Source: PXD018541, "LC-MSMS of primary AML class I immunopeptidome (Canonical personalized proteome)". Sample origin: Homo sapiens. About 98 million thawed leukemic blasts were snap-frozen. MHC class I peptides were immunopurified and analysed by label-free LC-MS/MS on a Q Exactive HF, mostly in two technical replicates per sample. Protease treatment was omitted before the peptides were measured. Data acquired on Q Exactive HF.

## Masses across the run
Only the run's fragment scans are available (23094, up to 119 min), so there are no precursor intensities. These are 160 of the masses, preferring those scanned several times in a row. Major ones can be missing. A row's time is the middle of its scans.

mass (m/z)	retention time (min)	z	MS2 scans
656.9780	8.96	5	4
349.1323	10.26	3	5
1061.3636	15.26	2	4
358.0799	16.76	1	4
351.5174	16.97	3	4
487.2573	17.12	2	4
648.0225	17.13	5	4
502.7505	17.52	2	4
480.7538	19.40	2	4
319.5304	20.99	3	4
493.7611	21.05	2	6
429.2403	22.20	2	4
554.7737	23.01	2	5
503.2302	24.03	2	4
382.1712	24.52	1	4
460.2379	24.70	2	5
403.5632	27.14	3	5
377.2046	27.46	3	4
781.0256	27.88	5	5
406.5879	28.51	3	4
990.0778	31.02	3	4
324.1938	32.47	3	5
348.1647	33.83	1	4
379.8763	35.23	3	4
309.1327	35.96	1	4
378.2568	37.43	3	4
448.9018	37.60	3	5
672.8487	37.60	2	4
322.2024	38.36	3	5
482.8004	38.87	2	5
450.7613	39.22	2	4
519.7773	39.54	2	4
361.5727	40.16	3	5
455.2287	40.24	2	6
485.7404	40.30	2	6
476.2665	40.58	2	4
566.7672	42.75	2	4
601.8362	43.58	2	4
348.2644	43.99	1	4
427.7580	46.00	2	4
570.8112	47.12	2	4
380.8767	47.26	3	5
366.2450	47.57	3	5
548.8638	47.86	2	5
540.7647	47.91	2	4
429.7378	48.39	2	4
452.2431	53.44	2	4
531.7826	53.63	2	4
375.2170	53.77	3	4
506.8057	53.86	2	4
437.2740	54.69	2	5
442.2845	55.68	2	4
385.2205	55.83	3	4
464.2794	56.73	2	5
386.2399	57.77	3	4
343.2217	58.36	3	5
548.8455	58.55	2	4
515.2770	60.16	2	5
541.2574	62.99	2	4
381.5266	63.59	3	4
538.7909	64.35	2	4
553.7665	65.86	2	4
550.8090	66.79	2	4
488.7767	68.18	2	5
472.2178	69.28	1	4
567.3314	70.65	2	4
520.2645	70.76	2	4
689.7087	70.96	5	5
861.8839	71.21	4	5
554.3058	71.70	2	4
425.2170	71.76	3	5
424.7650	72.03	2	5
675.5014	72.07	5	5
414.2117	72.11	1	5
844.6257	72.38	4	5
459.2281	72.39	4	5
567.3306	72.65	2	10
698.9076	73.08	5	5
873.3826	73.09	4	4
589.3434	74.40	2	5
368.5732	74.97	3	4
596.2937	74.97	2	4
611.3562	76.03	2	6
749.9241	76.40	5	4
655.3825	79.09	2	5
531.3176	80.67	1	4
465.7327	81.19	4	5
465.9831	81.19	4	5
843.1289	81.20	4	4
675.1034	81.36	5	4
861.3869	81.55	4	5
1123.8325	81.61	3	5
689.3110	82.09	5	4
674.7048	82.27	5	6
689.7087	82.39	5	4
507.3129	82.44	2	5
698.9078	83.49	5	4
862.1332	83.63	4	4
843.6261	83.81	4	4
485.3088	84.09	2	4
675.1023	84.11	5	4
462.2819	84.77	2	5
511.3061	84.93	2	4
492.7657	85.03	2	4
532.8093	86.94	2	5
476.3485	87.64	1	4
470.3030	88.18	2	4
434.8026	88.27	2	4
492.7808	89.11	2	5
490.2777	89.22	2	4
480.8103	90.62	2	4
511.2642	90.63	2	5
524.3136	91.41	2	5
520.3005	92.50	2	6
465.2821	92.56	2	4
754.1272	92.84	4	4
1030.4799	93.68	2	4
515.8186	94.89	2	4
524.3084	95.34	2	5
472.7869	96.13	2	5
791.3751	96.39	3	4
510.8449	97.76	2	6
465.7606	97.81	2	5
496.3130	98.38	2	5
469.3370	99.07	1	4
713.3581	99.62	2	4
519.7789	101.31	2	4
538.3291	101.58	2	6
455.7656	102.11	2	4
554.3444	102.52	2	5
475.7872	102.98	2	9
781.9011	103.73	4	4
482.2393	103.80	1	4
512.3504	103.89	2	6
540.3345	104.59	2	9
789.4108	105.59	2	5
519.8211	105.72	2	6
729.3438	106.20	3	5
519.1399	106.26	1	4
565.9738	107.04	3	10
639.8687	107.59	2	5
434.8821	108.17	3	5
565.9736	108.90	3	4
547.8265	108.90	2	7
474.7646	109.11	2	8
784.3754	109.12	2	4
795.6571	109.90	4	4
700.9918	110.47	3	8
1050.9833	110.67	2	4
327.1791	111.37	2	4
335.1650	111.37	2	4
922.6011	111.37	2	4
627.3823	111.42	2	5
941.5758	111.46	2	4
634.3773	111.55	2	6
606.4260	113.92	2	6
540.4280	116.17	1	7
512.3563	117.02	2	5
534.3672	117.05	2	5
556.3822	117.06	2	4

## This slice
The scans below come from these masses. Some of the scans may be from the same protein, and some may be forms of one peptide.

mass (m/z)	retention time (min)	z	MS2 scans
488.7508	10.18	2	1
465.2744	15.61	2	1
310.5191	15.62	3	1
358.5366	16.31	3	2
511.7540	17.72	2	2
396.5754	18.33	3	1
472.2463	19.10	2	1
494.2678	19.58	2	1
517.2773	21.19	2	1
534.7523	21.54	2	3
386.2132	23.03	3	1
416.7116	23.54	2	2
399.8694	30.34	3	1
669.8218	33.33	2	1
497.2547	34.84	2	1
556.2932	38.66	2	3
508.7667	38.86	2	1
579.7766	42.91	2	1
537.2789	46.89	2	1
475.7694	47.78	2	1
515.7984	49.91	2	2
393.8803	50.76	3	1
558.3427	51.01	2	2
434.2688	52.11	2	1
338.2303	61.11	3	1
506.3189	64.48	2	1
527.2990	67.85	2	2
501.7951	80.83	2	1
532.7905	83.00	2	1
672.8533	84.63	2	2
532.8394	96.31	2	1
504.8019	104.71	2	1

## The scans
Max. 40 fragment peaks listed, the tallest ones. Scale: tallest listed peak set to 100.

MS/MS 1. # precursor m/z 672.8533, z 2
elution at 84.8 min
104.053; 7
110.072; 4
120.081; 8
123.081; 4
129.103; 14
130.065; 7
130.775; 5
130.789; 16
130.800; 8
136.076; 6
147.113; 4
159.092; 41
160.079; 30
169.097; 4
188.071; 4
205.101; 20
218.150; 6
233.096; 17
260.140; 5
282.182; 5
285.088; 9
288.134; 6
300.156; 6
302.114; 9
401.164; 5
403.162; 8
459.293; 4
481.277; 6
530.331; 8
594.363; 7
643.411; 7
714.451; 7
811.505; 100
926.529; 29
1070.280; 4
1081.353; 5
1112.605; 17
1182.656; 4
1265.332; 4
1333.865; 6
Suggested sequence: MTWDPALAQIAK
Assignment confidence: almost certain, 99%
Source protein: Glioma pathogenesis-related protein 1 (GLIPR1, P48060)
Identified fragments: 104.053 [immonium M], 129.103 [y1-H2O], 147.113 [y1], 159.092 [immonium W], 169.097 [internal PA], 205.101 [a2], 218.150 [y2], 233.096 [b2], 260.140 [internal TW-CO], 282.182 [internal PAL], 288.134 [internal TW], 302.114 [internal WD], 401.164 [b3-H2O], 403.162 [internal TWD], 459.293 [y4], 481.277 [internal PALAQ], 530.331 [y5], 594.363 [internal PALAQI], 643.411 [y6], 714.451 [y7], 811.505 [y8], 926.529 [y9], 1112.605 [y10]

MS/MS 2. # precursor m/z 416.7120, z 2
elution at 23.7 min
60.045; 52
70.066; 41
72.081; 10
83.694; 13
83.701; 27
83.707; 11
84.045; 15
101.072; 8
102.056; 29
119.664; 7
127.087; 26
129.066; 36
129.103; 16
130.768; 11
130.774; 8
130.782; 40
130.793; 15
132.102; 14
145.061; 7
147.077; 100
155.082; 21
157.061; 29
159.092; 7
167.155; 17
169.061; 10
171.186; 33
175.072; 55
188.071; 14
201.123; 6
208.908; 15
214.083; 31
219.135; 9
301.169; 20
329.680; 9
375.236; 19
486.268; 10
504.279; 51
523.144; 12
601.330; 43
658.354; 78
Suggested sequence: SSGPERSI
Assignment confidence: almost certain, 99%
Source protein: Protein SPT2 homolog (SPTY2D1, Q68D10)
Identified fragments: 60.045 [a1], 70.066 [immonium P], 84.045 [immonium E-H2O], 102.056 [immonium E], 127.087 [internal GP-CO], 132.102 [y1], 145.061 [internal SG], 147.077 [a2], 155.082 [internal GP], 157.061 [b2-H2O], 175.072 [b2], 201.123 [y2-H2O], 214.083 [b3-H2O], 219.135 [y2], 301.169 [y5 2+], 329.680 [y6 2+], 375.236 [y3], 486.268 [y4-H2O], 504.279 [y4], 601.330 [y5], 658.354 [y6]

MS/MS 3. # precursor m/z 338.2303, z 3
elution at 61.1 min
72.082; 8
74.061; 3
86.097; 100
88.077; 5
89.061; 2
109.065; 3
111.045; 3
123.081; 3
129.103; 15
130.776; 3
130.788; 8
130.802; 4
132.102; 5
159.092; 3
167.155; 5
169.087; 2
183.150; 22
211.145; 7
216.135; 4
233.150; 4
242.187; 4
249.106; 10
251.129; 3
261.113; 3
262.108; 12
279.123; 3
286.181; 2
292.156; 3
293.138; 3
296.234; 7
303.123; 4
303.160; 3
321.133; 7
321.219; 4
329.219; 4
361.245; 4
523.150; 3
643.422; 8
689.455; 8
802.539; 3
Suggested sequence: IPLSKIKTL
Assignment confidence: almost certain, 99%
Source protein: X-ray repair cross-complementing protein 5 (XRCC5, P13010)
Identified fragments: 74.061 [immonium T], 86.097 [immonium L/I], 132.102 [y1], 183.150 [a2], 211.145 [b2], 216.135 [internal SK], 233.150 [y2], 242.187 [internal KI], 296.234 [a3], 329.219 [internal LSK], 361.245 [y3], 689.455 [y6], 802.539 [y7]

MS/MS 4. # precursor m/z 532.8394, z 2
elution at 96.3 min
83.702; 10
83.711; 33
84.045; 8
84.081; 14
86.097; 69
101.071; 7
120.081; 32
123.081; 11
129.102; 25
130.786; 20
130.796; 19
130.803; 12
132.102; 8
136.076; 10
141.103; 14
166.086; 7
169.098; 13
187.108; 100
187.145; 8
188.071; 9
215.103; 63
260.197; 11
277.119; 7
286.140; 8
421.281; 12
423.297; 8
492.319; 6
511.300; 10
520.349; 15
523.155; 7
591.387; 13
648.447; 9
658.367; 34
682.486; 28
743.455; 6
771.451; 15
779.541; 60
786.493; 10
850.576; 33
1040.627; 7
Suggested sequence: DVAPPLLVKL
Assignment confidence: almost certain, 99%
Source protein: Phosphatidylinositol 3-kinase regulatory subunit beta (PIK3R2, O00459)
Identified fragments: 84.081 [immonium K-NH3], 86.097 [immonium L/I], 132.102 [y1], 141.103 [internal AP-CO], 169.098 [internal AP], 187.108 [a2], 215.103 [b2], 260.197 [y2], 286.140 [b3], 421.281 [internal PPLL], 423.297 [internal PLLV], 520.349 [internal PPLLV], 648.447 [internal PPLLVK], 682.486 [y6], 779.541 [y7], 850.576 [y8]

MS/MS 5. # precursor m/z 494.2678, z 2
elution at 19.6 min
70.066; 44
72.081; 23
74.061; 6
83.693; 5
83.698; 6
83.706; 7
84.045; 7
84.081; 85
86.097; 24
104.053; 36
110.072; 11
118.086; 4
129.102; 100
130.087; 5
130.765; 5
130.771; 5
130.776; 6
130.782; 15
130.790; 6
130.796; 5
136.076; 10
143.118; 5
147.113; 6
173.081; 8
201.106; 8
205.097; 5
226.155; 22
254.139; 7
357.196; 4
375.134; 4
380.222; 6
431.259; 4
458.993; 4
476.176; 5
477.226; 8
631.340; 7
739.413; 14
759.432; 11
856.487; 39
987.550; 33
Suggested sequence: MPKAEKNAV
Assignment confidence: almost certain, 99%
Source protein: Inosine triphosphate pyrophosphatase (ITPA, Q9BY32)
Identified fragments: 70.066 [immonium P], 72.081 [immonium V], 84.045 [immonium E-H2O], 84.081 [immonium K-NH3], 104.053 [immonium M], 118.086 [y1], 201.106 [a2], 357.196 [b3], 380.222 [y7 2+], 431.259 [y4], 631.340 [y6], 759.432 [y7], 856.487 [y8]

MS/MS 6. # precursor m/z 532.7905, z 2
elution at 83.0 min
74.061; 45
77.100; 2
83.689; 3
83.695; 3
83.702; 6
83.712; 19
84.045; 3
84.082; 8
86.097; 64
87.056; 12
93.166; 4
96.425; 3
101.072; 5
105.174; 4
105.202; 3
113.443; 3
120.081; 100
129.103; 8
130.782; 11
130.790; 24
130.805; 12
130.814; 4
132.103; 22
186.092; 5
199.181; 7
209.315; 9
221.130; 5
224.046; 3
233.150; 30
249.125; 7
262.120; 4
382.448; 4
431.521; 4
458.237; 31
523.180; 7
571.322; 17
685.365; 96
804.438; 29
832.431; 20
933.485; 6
Suggested sequence: RVSDINFTL
Assignment confidence: almost certain, 99%
Source protein: Serine/threonine-protein phosphatase 6 regulatory subunit 3 (PPP6R3, Q5H9R7)
Identified fragments: 74.061 [immonium T], 86.097 [immonium L/I], 87.056 [immonium N], 120.081 [immonium F], 132.103 [y1], 221.130 [internal FT-CO], 233.150 [y2], 249.125 [internal FT], 262.120 [internal NF], 458.237 [b4], 571.322 [b5], 685.365 [b6], 804.438 [a7], 832.431 [b7], 933.485 [b8]

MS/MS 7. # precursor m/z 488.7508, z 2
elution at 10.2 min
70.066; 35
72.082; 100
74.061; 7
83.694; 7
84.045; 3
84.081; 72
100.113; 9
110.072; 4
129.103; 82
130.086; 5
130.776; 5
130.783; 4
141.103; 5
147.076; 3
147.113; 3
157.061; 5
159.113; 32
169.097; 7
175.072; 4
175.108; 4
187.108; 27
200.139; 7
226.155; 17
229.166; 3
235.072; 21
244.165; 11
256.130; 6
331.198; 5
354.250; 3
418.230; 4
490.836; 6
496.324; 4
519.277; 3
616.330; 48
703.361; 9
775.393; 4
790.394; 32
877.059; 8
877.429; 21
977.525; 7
Suggested sequence: VSSSPTSSPK
Assignment confidence: almost certain, 99%
Source protein: KAT8 regulatory NSL complex subunit 3 (KANSL3, Q9P2N6)
Identified fragments: 70.066 [immonium P], 72.082 [immonium V], 74.061 [immonium T], 84.081 [immonium K-NH3], 129.103 [y1-H2O], 130.086 [y1-NH3], 147.076 [internal SS-CO], 147.113 [y1], 157.061 [internal SS-H2O], 159.113 [a2], 169.097 [b2-H2O], 175.072 [internal SS], 187.108 [b2], 226.155 [y2-H2O], 244.165 [y2], 256.130 [b3-H2O], 331.198 [y3], 418.230 [y4], 519.277 [y5], 616.330 [y6], 703.361 [y7], 790.394 [y8], 877.429 [y9]

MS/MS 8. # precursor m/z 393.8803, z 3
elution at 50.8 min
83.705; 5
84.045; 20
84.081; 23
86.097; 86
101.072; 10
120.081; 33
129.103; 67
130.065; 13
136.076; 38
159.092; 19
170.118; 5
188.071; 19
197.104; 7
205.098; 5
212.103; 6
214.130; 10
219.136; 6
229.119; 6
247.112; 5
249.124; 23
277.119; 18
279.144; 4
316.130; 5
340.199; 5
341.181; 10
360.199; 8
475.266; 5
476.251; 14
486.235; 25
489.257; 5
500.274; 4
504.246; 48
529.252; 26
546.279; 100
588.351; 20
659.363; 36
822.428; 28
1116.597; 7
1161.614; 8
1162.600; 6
Suggested sequence: QTKYLGRQW
Assignment confidence: almost certain, 99%
Source protein: Striatin-interacting protein 1 (STRIP1, Q5VSL9) (or a close relative)
Identified fragments: 84.045 [immonium Q-NH3], 84.081 [immonium K-NH3], 86.097 [immonium L/I], 101.072 [a1], 136.076 [immonium Y], 159.092 [immonium W], 205.098 [y1], 212.103 [b2-H2O], 214.130 [internal GR], 316.130 [y2-NH3], 340.199 [b3-H2O], 341.181 [b3-NH3], 489.257 [y3], 504.246 [b4-NH3], 529.252 [y4-NH3], 546.279 [y4], 659.363 [y5], 822.428 [y6]

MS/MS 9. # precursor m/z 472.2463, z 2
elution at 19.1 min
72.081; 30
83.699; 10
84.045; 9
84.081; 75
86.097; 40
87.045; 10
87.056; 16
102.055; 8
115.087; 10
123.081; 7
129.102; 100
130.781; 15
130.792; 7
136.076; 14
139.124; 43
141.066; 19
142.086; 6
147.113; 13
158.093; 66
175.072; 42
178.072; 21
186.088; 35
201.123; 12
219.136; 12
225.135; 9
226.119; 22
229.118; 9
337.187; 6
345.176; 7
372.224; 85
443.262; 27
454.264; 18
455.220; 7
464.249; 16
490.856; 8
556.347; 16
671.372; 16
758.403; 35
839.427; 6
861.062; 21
Suggested sequence: NASDLAPQK
Assignment confidence: almost certain, 99%
Source protein: Lysine-specific demethylase 4A (KDM4A, O75164)
Identified fragments: 84.045 [immonium Q-NH3], 84.081 [immonium K-NH3], 86.097 [immonium L/I], 87.056 [a1], 129.102 [y1-H2O], 147.113 [y1], 158.093 [a2], 186.088 [b2], 372.224 [y3], 443.262 [y4], 556.347 [y5], 671.372 [y6], 758.403 [y7]

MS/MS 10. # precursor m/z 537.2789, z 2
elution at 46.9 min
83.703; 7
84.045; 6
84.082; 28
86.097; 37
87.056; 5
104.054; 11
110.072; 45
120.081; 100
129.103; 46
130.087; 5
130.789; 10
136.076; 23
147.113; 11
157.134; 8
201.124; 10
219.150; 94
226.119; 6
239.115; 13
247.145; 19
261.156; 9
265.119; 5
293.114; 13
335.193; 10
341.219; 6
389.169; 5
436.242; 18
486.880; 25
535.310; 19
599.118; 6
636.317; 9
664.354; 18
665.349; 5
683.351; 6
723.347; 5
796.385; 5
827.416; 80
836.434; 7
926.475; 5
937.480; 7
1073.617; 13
Suggested sequence: FVYEVTSTK
Assignment confidence: almost certain, 99%
Source protein: Dolichyl-diphosphooligosaccharide--protein glycosyltransferase subunit TMEM258 (TMEM258, P61165)
Identified fragments: 84.045 [immonium E-H2O], 84.082 [immonium K-NH3], 120.081 [immonium F], 129.103 [y1-H2O], 130.087 [y1-NH3], 136.076 [immonium Y], 147.113 [y1], 201.124 [internal VT], 219.150 [a2], 247.145 [b2], 265.119 [internal YE-CO], 293.114 [internal YE], 335.193 [y3], 436.242 [y4], 535.310 [y5], 664.354 [y6], 827.416 [y7]

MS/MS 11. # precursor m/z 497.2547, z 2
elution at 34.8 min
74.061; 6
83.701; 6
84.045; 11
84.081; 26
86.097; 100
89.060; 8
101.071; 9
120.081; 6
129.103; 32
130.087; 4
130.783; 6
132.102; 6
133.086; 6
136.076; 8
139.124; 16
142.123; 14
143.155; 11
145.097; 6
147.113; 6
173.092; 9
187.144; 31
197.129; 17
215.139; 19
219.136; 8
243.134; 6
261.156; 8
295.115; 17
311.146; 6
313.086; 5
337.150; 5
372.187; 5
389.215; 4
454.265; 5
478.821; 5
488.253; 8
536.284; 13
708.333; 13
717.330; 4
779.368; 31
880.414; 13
Suggested sequence: ITAGDFQNK
Assignment confidence: almost certain, 99%
Source protein: Nuclear protein localization protein 4 homolog (NPLOC4, Q8TAT6)
Identified fragments: 74.061 [immonium T], 84.045 [immonium Q-NH3], 84.081 [immonium K-NH3], 86.097 [immonium L/I], 101.071 [immonium Q], 120.081 [immonium F], 129.103 [y1-H2O], 130.087 [y1-NH3], 145.097 [internal TA-CO], 147.113 [y1], 173.092 [internal TA], 187.144 [a2], 197.129 [b2-H2O], 215.139 [b2], 261.156 [y2], 372.187 [y3-NH3], 389.215 [y3], 488.253 [parent-H2O 2+], 536.284 [y4], 708.333 [y6], 779.368 [y7], 880.414 [y8]

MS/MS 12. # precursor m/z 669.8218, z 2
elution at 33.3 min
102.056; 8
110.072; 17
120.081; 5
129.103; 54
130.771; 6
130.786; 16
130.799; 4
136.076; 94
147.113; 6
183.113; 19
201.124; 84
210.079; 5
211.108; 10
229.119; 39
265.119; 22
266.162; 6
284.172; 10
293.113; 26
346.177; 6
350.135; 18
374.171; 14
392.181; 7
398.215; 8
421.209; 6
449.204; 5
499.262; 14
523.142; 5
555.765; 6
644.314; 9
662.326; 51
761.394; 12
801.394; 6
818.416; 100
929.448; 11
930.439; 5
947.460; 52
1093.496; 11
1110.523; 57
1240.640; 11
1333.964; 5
Suggested sequence: EVYEGVYTNHK
Assignment confidence: almost certain, 99%
Source protein: Protein-tyrosine kinase 2-beta (PTK2B, Q14289)
Identified fragments: 102.056 [a1], 110.072 [immonium H], 129.103 [y1-H2O], 136.076 [immonium Y], 147.113 [y1], 201.124 [a2], 211.108 [b2-H2O], 229.119 [b2], 265.119 [internal YT], 266.162 [y2-H2O], 284.172 [y2], 293.113 [internal YE], 350.135 [internal YEG], 374.171 [b3-H2O], 392.181 [b3], 398.215 [y3], 421.209 [internal GVYT], 449.204 [internal VYEG], 499.262 [y4], 555.765 [y9 2+], 644.314 [y5-H2O], 662.326 [y5], 761.394 [y6], 801.394 [y7-NH3], 818.416 [y7], 929.448 [y8-H2O], 930.439 [y8-NH3], 947.460 [y8], 1093.496 [y9-NH3], 1110.523 [y9]

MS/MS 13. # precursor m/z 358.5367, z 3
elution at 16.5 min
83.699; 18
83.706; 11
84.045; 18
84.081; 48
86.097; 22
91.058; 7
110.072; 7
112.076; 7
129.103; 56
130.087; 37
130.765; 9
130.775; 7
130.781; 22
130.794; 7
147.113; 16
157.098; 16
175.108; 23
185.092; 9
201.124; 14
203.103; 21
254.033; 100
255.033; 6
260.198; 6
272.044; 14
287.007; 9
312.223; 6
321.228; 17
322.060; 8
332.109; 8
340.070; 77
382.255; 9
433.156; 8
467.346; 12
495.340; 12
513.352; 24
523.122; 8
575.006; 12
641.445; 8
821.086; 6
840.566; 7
Suggested sequence: TTDDPRKLK
Assignment confidence: almost certain, 99%
Source protein: Cell division cycle 5-like protein (CDC5L, Q99459)
Identified fragments: 84.081 [immonium K-NH3], 86.097 [immonium L/I], 129.103 [y1-H2O], 130.087 [y1-NH3], 147.113 [y1], 175.108 [a2], 185.092 [b2-H2O], 203.103 [b2], 260.198 [y2], 321.228 [y5 2+], 332.109 [internal TDD], 382.255 [internal PRK], 433.156 [b4], 495.340 [internal PRKL], 641.445 [y5]

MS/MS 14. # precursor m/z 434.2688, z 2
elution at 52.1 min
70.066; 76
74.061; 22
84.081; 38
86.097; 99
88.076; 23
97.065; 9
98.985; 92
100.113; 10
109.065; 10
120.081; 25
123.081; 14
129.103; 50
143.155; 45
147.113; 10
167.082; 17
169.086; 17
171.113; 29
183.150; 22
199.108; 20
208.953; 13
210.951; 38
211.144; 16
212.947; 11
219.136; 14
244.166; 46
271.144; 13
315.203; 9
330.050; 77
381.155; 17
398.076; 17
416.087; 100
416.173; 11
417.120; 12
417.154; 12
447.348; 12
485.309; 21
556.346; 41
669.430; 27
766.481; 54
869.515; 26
Suggested sequence: TPLAGLAPK
Assignment confidence: almost certain, 99%
Source protein: Bromodomain adjacent to zinc finger domain protein 2A (BAZ2A, Q9UIF9)
Identified fragments: 70.066 [immonium P], 74.061 [a1], 84.081 [immonium K-NH3], 86.097 [immonium L/I], 129.103 [y1-H2O], 147.113 [y1], 171.113 [a2], 199.108 [b2], 244.166 [y2], 315.203 [y3], 485.309 [y5], 556.346 [y6], 669.430 [y7], 766.481 [y8]

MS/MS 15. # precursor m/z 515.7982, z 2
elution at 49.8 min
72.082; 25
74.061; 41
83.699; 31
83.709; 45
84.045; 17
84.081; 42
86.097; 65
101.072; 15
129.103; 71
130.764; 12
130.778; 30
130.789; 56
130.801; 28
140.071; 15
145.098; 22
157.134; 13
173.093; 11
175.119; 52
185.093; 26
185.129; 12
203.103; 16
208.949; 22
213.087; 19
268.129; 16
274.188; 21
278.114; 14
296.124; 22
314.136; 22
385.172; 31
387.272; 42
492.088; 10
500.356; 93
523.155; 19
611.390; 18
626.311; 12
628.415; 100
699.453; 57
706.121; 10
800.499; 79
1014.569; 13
Suggested sequence: ETTAQILVR
Assignment confidence: almost certain, 99%
Source protein: Mitochondrial sodium/calcium exchanger protein (SLC8B1, Q6J4K2)
Identified fragments: 72.082 [immonium V], 74.061 [immonium T], 84.045 [immonium E-H2O], 86.097 [immonium L/I], 101.072 [immonium Q], 145.098 [internal TA-CO], 173.093 [internal TA], 175.119 [y1], 203.103 [a2], 213.087 [b2-H2O], 274.188 [y2], 314.136 [b3-H2O], 385.172 [b4-H2O], 387.272 [y3], 500.356 [y4], 611.390 [y5-NH3], 626.311 [b6-H2O], 628.415 [y5], 699.453 [y6], 800.499 [y7]

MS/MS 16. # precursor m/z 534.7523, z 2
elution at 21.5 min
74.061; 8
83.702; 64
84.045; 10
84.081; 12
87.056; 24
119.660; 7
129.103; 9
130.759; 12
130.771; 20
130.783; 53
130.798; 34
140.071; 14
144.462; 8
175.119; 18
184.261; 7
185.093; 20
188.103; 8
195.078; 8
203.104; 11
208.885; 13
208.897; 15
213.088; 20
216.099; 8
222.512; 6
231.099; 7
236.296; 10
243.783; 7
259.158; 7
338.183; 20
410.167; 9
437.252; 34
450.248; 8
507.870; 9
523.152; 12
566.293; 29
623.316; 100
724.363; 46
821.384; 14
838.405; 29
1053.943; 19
Suggested sequence: ETNTGEVYR
Assignment confidence: almost certain, 99%
Source protein: Small nuclear ribonucleoprotein Sm D3 (SNRPD3, P62318)
Identified fragments: 74.061 [immonium T], 84.045 [immonium E-H2O], 87.056 [immonium N], 175.119 [y1], 188.103 [internal TN-CO], 203.104 [a2], 213.088 [b2-H2O], 216.099 [internal TN], 231.099 [b2], 338.183 [y2], 437.252 [y3], 566.293 [y4], 623.316 [y5], 724.363 [y6], 821.384 [y7-NH3], 838.405 [y7]

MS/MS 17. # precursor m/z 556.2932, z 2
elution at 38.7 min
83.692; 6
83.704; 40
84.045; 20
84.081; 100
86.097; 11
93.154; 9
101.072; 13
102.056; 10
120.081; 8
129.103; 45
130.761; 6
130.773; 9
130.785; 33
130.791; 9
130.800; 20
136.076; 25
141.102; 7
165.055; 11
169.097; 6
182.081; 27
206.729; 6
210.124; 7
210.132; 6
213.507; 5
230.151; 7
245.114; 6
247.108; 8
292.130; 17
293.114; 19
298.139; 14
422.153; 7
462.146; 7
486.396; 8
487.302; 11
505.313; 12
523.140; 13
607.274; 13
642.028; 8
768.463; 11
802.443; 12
Suggested sequence: KTKFPAEQY
Assignment confidence: almost certain, 99%
Source protein: Translin (TSN, Q15631)
Identified fragments: 84.045 [immonium E-H2O], 84.081 [immonium K-NH3], 101.072 [immonium Q], 102.056 [immonium E], 120.081 [immonium F], 136.076 [immonium Y], 182.081 [y1], 230.151 [b2], 292.130 [y2-H2O], 293.114 [y2-NH3], 298.139 [internal PAE], 422.153 [y3-NH3], 487.302 [b4-H2O], 505.313 [b4], 607.274 [y5], 802.443 [b7]

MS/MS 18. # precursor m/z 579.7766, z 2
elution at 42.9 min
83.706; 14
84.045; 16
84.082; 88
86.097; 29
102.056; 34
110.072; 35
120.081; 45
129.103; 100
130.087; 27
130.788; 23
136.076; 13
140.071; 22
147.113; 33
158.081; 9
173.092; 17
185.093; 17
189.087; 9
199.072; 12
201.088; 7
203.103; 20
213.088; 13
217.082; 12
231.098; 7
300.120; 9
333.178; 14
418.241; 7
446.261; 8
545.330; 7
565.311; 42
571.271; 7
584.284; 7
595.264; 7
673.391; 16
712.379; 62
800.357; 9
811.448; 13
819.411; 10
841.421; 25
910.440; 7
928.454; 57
Suggested sequence: ETSEFFRDK
Assignment confidence: almost certain, 99%
Source protein: Caspase recruitment domain-containing protein 6 (CARD6, Q9BX69)
Identified fragments: 84.045 [immonium E-H2O], 84.082 [immonium K-NH3], 102.056 [a1], 120.081 [immonium F], 129.103 [y1-H2O], 130.087 [y1-NH3], 147.113 [y1], 189.087 [internal TS], 199.072 [internal SE-H2O], 203.103 [a2], 213.088 [b2-H2O], 217.082 [internal SE], 231.098 [b2], 300.120 [b3-H2O], 418.241 [y3], 565.311 [y4], 712.379 [y5], 841.421 [y6], 910.440 [y7-H2O], 928.454 [y7]
Probably co-isolated: EAFHQVLGEK/2 at m/z 579.30, with 201.088 [b2], 333.178 [y3], 446.261 [y4], 545.330 [y5], 673.391 [y6]

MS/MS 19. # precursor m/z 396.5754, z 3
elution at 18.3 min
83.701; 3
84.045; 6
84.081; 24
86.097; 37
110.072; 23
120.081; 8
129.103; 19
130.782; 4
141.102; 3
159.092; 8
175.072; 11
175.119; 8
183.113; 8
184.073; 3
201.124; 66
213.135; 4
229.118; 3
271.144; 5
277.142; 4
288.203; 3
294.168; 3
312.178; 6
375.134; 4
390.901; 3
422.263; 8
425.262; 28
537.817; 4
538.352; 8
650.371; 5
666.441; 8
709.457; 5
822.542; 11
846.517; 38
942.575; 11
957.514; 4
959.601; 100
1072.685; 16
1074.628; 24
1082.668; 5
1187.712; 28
Suggested sequence: DLHRKIHRI
Assignment confidence: almost certain, 98%
Source protein: CST complex subunit STN1 (STN1, Q9H668)
Identified fragments: 84.081 [immonium K-NH3], 86.097 [immonium L/I], 110.072 [immonium H], 201.124 [a2], 213.135 [y3 2+], 229.118 [b2], 288.203 [y2], 294.168 [internal HR], 390.901 [parent-NH3 3+], 422.263 [internal HRK], 425.262 [y3], 650.371 [b5], 666.441 [y5], 822.542 [y6], 942.575 [y7-NH3], 959.601 [y7], 1072.685 [y8], 1187.712 [parent]

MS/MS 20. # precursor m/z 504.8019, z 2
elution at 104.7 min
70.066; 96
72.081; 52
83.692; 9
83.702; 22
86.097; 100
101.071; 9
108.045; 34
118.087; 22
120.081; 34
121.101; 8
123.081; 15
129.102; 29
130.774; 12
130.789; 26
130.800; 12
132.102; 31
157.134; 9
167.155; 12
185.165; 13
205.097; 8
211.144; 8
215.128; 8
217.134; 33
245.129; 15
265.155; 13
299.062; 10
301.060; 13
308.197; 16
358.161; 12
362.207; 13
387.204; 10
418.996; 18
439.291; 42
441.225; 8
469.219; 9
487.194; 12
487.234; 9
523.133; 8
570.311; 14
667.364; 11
Suggested sequence: VLDELPPLI
Assignment confidence: less likely, 35%
Alternatives: DVELIPLPL (less likely, 5%)
The fragments do not clearly separate these candidates.
Source protein: Cullin-associated NEDD8-dissociated protein 1 (CAND1, Q86VP6), if the peptide is right
Identified fragments, assuming the first: 70.066 [immonium P], 72.081 [immonium V], 86.097 [immonium L/I], 132.102 [y1], 185.165 [a2], 211.144 [internal LP], 308.197 [internal LPP], 358.161 [internal LDE], 439.291 [y4], 570.311 [b5], 667.364 [b6]

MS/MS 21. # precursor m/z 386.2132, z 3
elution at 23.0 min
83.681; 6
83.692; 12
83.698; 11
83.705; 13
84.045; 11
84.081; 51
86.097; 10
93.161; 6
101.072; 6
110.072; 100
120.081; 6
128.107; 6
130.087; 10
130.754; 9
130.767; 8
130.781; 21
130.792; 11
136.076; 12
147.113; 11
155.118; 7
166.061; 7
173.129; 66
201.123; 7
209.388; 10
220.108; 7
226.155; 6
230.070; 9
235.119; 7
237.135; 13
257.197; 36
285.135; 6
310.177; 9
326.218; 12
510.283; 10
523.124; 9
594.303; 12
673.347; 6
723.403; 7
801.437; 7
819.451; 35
Suggested sequence: TVHPKFHYK
Assignment confidence: almost certain, 99%
Source protein: WD repeat-containing protein 70 (WDR70, Q9NW82)
Identified fragments: 84.081 [immonium K-NH3], 110.072 [immonium H], 120.081 [immonium F], 130.087 [y1-NH3], 136.076 [immonium Y], 147.113 [y1], 173.129 [a2], 201.123 [b2], 226.155 [internal PK], 235.119 [internal HP], 237.135 [internal VH], 285.135 [internal FH], 310.177 [y2], 510.283 [internal HPKF], 594.303 [y4], 673.347 [internal PKFHY], 819.451 [y6]

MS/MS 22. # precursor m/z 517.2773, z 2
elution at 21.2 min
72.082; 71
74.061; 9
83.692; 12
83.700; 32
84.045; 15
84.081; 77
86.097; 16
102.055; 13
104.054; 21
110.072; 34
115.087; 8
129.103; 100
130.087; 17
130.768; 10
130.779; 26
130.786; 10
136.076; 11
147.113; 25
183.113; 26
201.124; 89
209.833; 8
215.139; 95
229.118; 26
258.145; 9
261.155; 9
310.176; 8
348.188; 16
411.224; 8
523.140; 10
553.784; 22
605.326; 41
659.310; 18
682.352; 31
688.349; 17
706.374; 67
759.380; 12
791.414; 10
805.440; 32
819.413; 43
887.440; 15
Suggested sequence: EVVTGTVSNK
Assignment confidence: highly likely, 90%
Source protein: WD repeat-containing protein 81 (WDR81, Q562E7)
Identified fragments: 72.082 [immonium V], 74.061 [immonium T], 84.045 [immonium E-H2O], 84.081 [immonium K-NH3], 102.055 [a1], 129.103 [y1-H2O], 130.087 [y1-NH3], 147.113 [y1], 201.124 [a2], 229.118 [b2], 258.145 [internal VTG], 261.155 [y2], 310.176 [b3-H2O], 348.188 [y3], 411.224 [b4-H2O], 605.326 [y6], 706.374 [y7], 805.440 [y8], 887.440 [b9]

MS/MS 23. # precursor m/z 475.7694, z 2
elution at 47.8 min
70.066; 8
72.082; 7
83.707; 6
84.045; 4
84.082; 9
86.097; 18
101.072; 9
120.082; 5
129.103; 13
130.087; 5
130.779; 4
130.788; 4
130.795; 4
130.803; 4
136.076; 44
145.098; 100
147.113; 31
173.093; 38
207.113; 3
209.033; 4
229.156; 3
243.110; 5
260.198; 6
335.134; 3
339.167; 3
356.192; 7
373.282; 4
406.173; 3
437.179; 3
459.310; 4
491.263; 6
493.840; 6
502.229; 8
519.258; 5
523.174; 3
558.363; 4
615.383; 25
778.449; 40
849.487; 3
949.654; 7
Suggested sequence: TAYGNALIK
Assignment confidence: almost certain, 99%
Source protein: Endophilin-B1 (SH3GLB1, Q9Y371)
Identified fragments: 84.082 [immonium K-NH3], 86.097 [immonium L/I], 129.103 [y1-H2O], 130.087 [y1-NH3], 136.076 [immonium Y], 145.098 [a2], 147.113 [y1], 173.093 [b2], 243.110 [internal GNA], 260.198 [y2], 335.134 [internal YGN], 356.192 [internal GNAL], 373.282 [y3], 406.173 [internal AYGN], 558.363 [y5], 615.383 [y6], 778.449 [y7], 849.487 [y8]

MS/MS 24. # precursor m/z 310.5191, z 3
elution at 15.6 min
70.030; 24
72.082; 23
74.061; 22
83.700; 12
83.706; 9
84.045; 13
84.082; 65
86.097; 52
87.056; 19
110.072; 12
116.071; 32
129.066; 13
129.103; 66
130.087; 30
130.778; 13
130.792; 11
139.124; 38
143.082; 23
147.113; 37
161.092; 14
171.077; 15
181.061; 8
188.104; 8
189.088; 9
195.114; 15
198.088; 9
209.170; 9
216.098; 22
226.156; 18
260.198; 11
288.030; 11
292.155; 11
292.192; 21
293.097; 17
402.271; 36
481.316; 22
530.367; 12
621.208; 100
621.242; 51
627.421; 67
Suggested sequence: STNPKAALK
Assignment confidence: almost certain, 99%
Source protein: Regulation of nuclear pre-mRNA domain-containing protein 2 (RPRD2, Q5VT52)
Identified fragments: 74.061 [y1 2+], 84.082 [immonium K-NH3], 86.097 [immonium L/I], 87.056 [immonium N], 129.103 [y1-H2O], 130.087 [y1-NH3], 147.113 [y1], 161.092 [a2], 171.077 [b2-H2O], 189.088 [b2], 260.198 [y2], 402.271 [y4], 481.316 [internal PKAAL], 530.367 [y5], 627.421 [y6]

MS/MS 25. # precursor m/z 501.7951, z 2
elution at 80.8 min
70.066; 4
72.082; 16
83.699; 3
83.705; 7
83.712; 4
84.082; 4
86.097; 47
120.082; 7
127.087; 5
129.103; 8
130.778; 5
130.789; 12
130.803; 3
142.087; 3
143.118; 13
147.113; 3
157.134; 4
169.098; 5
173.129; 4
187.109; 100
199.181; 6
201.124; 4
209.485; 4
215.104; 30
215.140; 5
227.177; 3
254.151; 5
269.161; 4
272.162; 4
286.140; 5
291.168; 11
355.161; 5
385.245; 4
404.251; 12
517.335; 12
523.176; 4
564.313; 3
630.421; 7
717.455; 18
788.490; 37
Suggested sequence: DVASIILGSK
Assignment confidence: almost certain, 99%
Source protein: Transformation/transcription domain-associated protein (TRRAP, Q9Y4A5)
Identified fragments: 72.082 [immonium V], 84.082 [immonium K-NH3], 86.097 [immonium L/I], 129.103 [y1-H2O], 147.113 [y1], 173.129 [internal SI-CO], 187.109 [a2], 199.181 [internal II-CO], 201.124 [internal SI], 215.104 [b2], 227.177 [internal II], 254.151 [internal ASI-H2O], 272.162 [internal ASI], 286.140 [b3], 291.168 [y3], 355.161 [b4-H2O], 385.245 [internal ASII], 404.251 [y4], 517.335 [y5], 630.421 [y6], 717.455 [y7], 788.490 [y8]

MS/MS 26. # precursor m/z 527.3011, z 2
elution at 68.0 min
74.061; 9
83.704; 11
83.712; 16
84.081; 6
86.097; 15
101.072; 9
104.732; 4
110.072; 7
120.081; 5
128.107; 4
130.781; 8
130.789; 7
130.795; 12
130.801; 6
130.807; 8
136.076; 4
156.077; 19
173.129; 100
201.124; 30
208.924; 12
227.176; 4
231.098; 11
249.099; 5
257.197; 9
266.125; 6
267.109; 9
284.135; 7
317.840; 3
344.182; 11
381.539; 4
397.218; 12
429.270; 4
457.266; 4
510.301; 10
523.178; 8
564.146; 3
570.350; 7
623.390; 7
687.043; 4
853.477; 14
Suggested sequence: TVTELILQH
Assignment confidence: almost certain, 99%
Source protein: Roquin-1 (RC3H1, Q5TC82) (or a close relative)
Identified fragments: 74.061 [a1], 86.097 [immonium L/I], 101.072 [immonium Q], 110.072 [immonium H], 156.077 [y1], 173.129 [a2], 201.124 [b2], 227.176 [internal LI], 231.098 [internal TE], 266.125 [y2-H2O], 267.109 [y2-NH3], 284.135 [y2], 344.182 [internal TEL], 397.218 [y3], 457.266 [internal TELI], 510.301 [y4], 623.390 [y5], 853.477 [y7]

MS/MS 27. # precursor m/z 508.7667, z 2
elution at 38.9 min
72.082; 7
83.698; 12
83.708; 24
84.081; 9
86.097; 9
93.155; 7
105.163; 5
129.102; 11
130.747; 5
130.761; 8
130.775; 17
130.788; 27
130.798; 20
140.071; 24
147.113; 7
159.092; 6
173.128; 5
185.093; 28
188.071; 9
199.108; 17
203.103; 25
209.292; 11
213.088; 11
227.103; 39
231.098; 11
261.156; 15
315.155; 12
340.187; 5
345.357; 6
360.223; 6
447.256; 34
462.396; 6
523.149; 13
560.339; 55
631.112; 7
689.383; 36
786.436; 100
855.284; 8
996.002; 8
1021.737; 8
Suggested sequence: ETPEISVGGK
Assignment confidence: almost certain, 99%
Source protein: Neuroblast differentiation-associated protein AHNAK (AHNAK, Q09666)
Identified fragments: 72.082 [immonium V], 84.081 [immonium K-NH3], 86.097 [immonium L/I], 129.102 [y1-H2O], 147.113 [y1], 199.108 [internal TP], 203.103 [a2], 213.088 [b2-H2O], 227.103 [internal PE], 231.098 [b2], 261.156 [y3], 340.187 [internal PEI], 360.223 [y4], 447.256 [y5], 560.339 [y6], 689.383 [y7], 786.436 [y8]

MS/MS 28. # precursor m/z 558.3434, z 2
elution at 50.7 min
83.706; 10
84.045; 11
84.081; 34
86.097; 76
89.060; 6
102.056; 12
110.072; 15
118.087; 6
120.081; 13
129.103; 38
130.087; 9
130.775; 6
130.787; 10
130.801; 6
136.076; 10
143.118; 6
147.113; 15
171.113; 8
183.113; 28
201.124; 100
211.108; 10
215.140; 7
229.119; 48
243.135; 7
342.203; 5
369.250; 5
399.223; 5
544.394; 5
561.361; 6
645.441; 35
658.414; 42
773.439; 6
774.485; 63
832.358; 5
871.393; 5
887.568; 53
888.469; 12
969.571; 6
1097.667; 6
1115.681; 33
Suggested sequence: DIIETLRKK
Assignment confidence: almost certain, 99%
Source protein: Myocyte-specific enhancer factor 2D (MEF2D, Q14814)
Identified fragments: 84.045 [immonium E-H2O], 84.081 [immonium K-NH3], 86.097 [immonium L/I], 102.056 [immonium E], 129.103 [y1-H2O], 130.087 [y1-NH3], 147.113 [y1], 201.124 [a2], 211.108 [b2-H2O], 215.140 [internal TL], 229.119 [b2], 243.135 [internal IE], 342.203 [b3], 544.394 [y4], 645.441 [y5], 774.485 [y6], 887.568 [y7], 969.571 [b8], 1115.681 [parent]

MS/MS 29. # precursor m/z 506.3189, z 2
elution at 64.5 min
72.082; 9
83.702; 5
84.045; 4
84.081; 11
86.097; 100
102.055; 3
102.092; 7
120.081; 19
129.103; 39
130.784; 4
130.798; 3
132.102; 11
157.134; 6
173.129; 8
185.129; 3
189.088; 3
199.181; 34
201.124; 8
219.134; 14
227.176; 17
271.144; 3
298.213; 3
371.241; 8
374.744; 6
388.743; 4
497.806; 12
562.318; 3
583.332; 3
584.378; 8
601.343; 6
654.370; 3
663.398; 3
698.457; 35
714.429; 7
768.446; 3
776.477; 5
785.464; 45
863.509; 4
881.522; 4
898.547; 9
Suggested sequence: ILAIRQNAL
Assignment confidence: highly likely, 95%
Source protein: 1-acyl-sn-glycerol-3-phosphate acyltransferase epsilon (AGPAT5, Q9NUQ2)
Identified fragments: 84.045 [immonium Q-NH3], 86.097 [immonium L/I], 132.102 [y1], 185.129 [y2-H2O], 199.181 [a2], 227.176 [b2], 298.213 [b3], 497.806 [parent-NH3 2+], 601.343 [y5], 714.429 [y6], 785.464 [y7], 863.509 [b8-NH3], 881.522 [y8-NH3], 898.547 [y8]

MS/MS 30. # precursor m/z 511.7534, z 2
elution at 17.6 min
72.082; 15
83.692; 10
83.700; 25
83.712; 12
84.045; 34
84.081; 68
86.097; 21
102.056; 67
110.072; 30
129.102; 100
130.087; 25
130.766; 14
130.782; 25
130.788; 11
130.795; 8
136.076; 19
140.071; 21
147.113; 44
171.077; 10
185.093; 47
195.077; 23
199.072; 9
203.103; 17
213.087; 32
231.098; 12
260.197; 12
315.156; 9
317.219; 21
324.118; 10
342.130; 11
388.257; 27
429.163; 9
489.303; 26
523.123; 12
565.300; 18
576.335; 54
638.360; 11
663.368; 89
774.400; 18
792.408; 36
Suggested sequence: ETESSTAGLK
Assignment confidence: almost certain, 99%
Source protein: Integrator complex subunit 8 (INTS8, Q75QN2)
Identified fragments: 84.045 [immonium E-H2O], 84.081 [immonium K-NH3], 86.097 [immonium L/I], 102.056 [a1], 129.102 [y1-H2O], 130.087 [y1-NH3], 147.113 [y1], 203.103 [a2], 213.087 [b2-H2O], 231.098 [b2], 260.197 [y2], 317.219 [y3], 342.130 [b3-H2O], 388.257 [y4], 429.163 [b4-H2O], 489.303 [y5], 576.335 [y6], 663.368 [y7], 774.400 [y8-H2O], 792.408 [y8]

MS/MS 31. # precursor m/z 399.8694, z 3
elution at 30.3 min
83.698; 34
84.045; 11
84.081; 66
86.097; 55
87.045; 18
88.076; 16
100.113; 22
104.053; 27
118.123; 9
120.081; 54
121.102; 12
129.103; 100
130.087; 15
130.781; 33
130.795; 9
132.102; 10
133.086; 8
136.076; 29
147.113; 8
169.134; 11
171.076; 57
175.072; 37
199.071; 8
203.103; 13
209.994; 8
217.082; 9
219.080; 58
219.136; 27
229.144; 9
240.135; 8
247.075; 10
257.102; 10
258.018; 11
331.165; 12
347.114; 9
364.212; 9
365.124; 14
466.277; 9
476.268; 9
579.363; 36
Suggested sequence: DMDEKIRYK
Assignment confidence: almost certain, 98%
Source protein: Serine/threonine-protein phosphatase 6 regulatory subunit 3 (PPP6R3, Q5H9R7)
Identified fragments: 84.045 [immonium E-H2O], 84.081 [immonium K-NH3], 86.097 [immonium L/I], 104.053 [immonium M], 129.103 [y1-H2O], 130.087 [y1-NH3], 136.076 [immonium Y], 147.113 [y1], 219.080 [a2], 247.075 [b2], 466.277 [y3], 476.268 [y7 2+], 579.363 [y4]

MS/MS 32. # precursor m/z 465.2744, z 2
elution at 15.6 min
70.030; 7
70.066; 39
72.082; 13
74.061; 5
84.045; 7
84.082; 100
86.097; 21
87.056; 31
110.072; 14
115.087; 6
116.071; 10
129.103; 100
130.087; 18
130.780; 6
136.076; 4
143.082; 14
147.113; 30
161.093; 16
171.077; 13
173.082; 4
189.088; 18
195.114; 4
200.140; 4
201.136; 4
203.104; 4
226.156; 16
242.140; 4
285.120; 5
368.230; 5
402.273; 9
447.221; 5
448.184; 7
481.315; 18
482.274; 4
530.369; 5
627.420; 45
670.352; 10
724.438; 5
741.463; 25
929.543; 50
The same neutral mass as scan 24, in a different charge state and at about the same time. Shared peaks include that scan's b2, y1, y4, y5 and y6.
Suggested sequence: STNPKAALK
Assignment confidence: almost certain, 99%
Source protein: Regulation of nuclear pre-mRNA domain-containing protein 2 (RPRD2, Q5VT52)
Identified fragments: 70.066 [immonium P], 74.061 [immonium T], 84.082 [immonium K-NH3], 86.097 [immonium L/I], 87.056 [immonium N], 129.103 [y1-H2O], 130.087 [y1-NH3], 147.113 [y1], 161.093 [a2], 171.077 [b2-H2O], 189.088 [b2], 285.120 [b3-H2O], 368.230 [internal PKAA], 402.273 [y4], 481.315 [internal PKAAL], 530.369 [y5], 627.420 [y6], 670.352 [b7], 724.438 [y7-NH3], 741.463 [y7], 929.543 [parent]

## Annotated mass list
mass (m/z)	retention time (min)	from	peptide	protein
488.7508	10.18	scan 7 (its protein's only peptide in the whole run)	VSSSPTSSPK	KANSL3 (rests on one peptide)
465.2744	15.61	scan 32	STNPKAALK	RPRD2
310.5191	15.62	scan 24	STNPKAALK	RPRD2
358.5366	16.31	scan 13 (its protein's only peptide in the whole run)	TTDDPRKLK	CDC5L (rests on one peptide)
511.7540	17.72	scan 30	ETESSTAGLK	INTS8
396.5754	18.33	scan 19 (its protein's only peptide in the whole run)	DLHRKIHRI	STN1 (rests on one peptide)
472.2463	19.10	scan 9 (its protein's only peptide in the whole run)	NASDLAPQK	KDM4A (rests on one peptide)
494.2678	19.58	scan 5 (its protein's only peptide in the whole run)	MPKAEKNAV	ITPA (rests on one peptide)
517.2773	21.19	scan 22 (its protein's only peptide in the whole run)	EVVTGTVSNK	WDR81 (rests on one peptide)
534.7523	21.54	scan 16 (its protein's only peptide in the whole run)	ETNTGEVYR	SNRPD3 (rests on one peptide)
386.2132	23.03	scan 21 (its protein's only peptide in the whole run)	TVHPKFHYK	WDR70 (rests on one peptide)
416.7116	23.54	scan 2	SSGPERSI	SPTY2D1
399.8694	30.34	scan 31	DMDEKIRYK	PPP6R3
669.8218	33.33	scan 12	EVYEGVYTNHK	PTK2B
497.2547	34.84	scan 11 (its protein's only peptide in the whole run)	ITAGDFQNK	NPLOC4 (rests on one peptide)
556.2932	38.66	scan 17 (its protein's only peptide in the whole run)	KTKFPAEQY	TSN (rests on one peptide)
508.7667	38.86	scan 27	ETPEISVGGK	AHNAK
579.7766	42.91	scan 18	ETSEFFRDK	CARD6
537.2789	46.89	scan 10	FVYEVTSTK	TMEM258
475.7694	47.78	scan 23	TAYGNALIK	SH3GLB1
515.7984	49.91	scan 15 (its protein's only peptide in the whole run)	ETTAQILVR	SLC8B1 (rests on one peptide)
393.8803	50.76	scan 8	QTKYLGRQW	STRIP1 (or a close relative)
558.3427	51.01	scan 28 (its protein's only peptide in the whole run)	DIIETLRKK	MEF2D (rests on one peptide)
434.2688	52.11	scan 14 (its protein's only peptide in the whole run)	TPLAGLAPK	BAZ2A (rests on one peptide)
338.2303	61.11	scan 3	IPLSKIKTL	XRCC5
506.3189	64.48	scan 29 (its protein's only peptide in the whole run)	ILAIRQNAL	AGPAT5 (rests on one peptide)
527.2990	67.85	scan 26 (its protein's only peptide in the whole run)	TVTELILQH	RC3H1 (or a close relative) (rests on one peptide)
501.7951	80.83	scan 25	DVASIILGSK	TRRAP
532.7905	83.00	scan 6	RVSDINFTL	PPP6R3
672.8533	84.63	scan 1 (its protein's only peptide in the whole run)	MTWDPALAQIAK	GLIPR1 (rests on one peptide)
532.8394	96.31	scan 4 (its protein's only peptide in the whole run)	DVAPPLLVKL	PIK3R2 (rests on one peptide)
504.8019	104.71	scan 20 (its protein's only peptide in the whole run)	VLDELPPLI (only a guess)	CAND1, if the peptide is right (rests on one peptide)

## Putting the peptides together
- Scans 6 and 31: 2 peptides of Serine/threonine-protein phosphatase 6 regulatory subunit 3 (PPP6R3, Q5H9R7). These scans cover residues 68-76 and 582-590 of its 873 residues.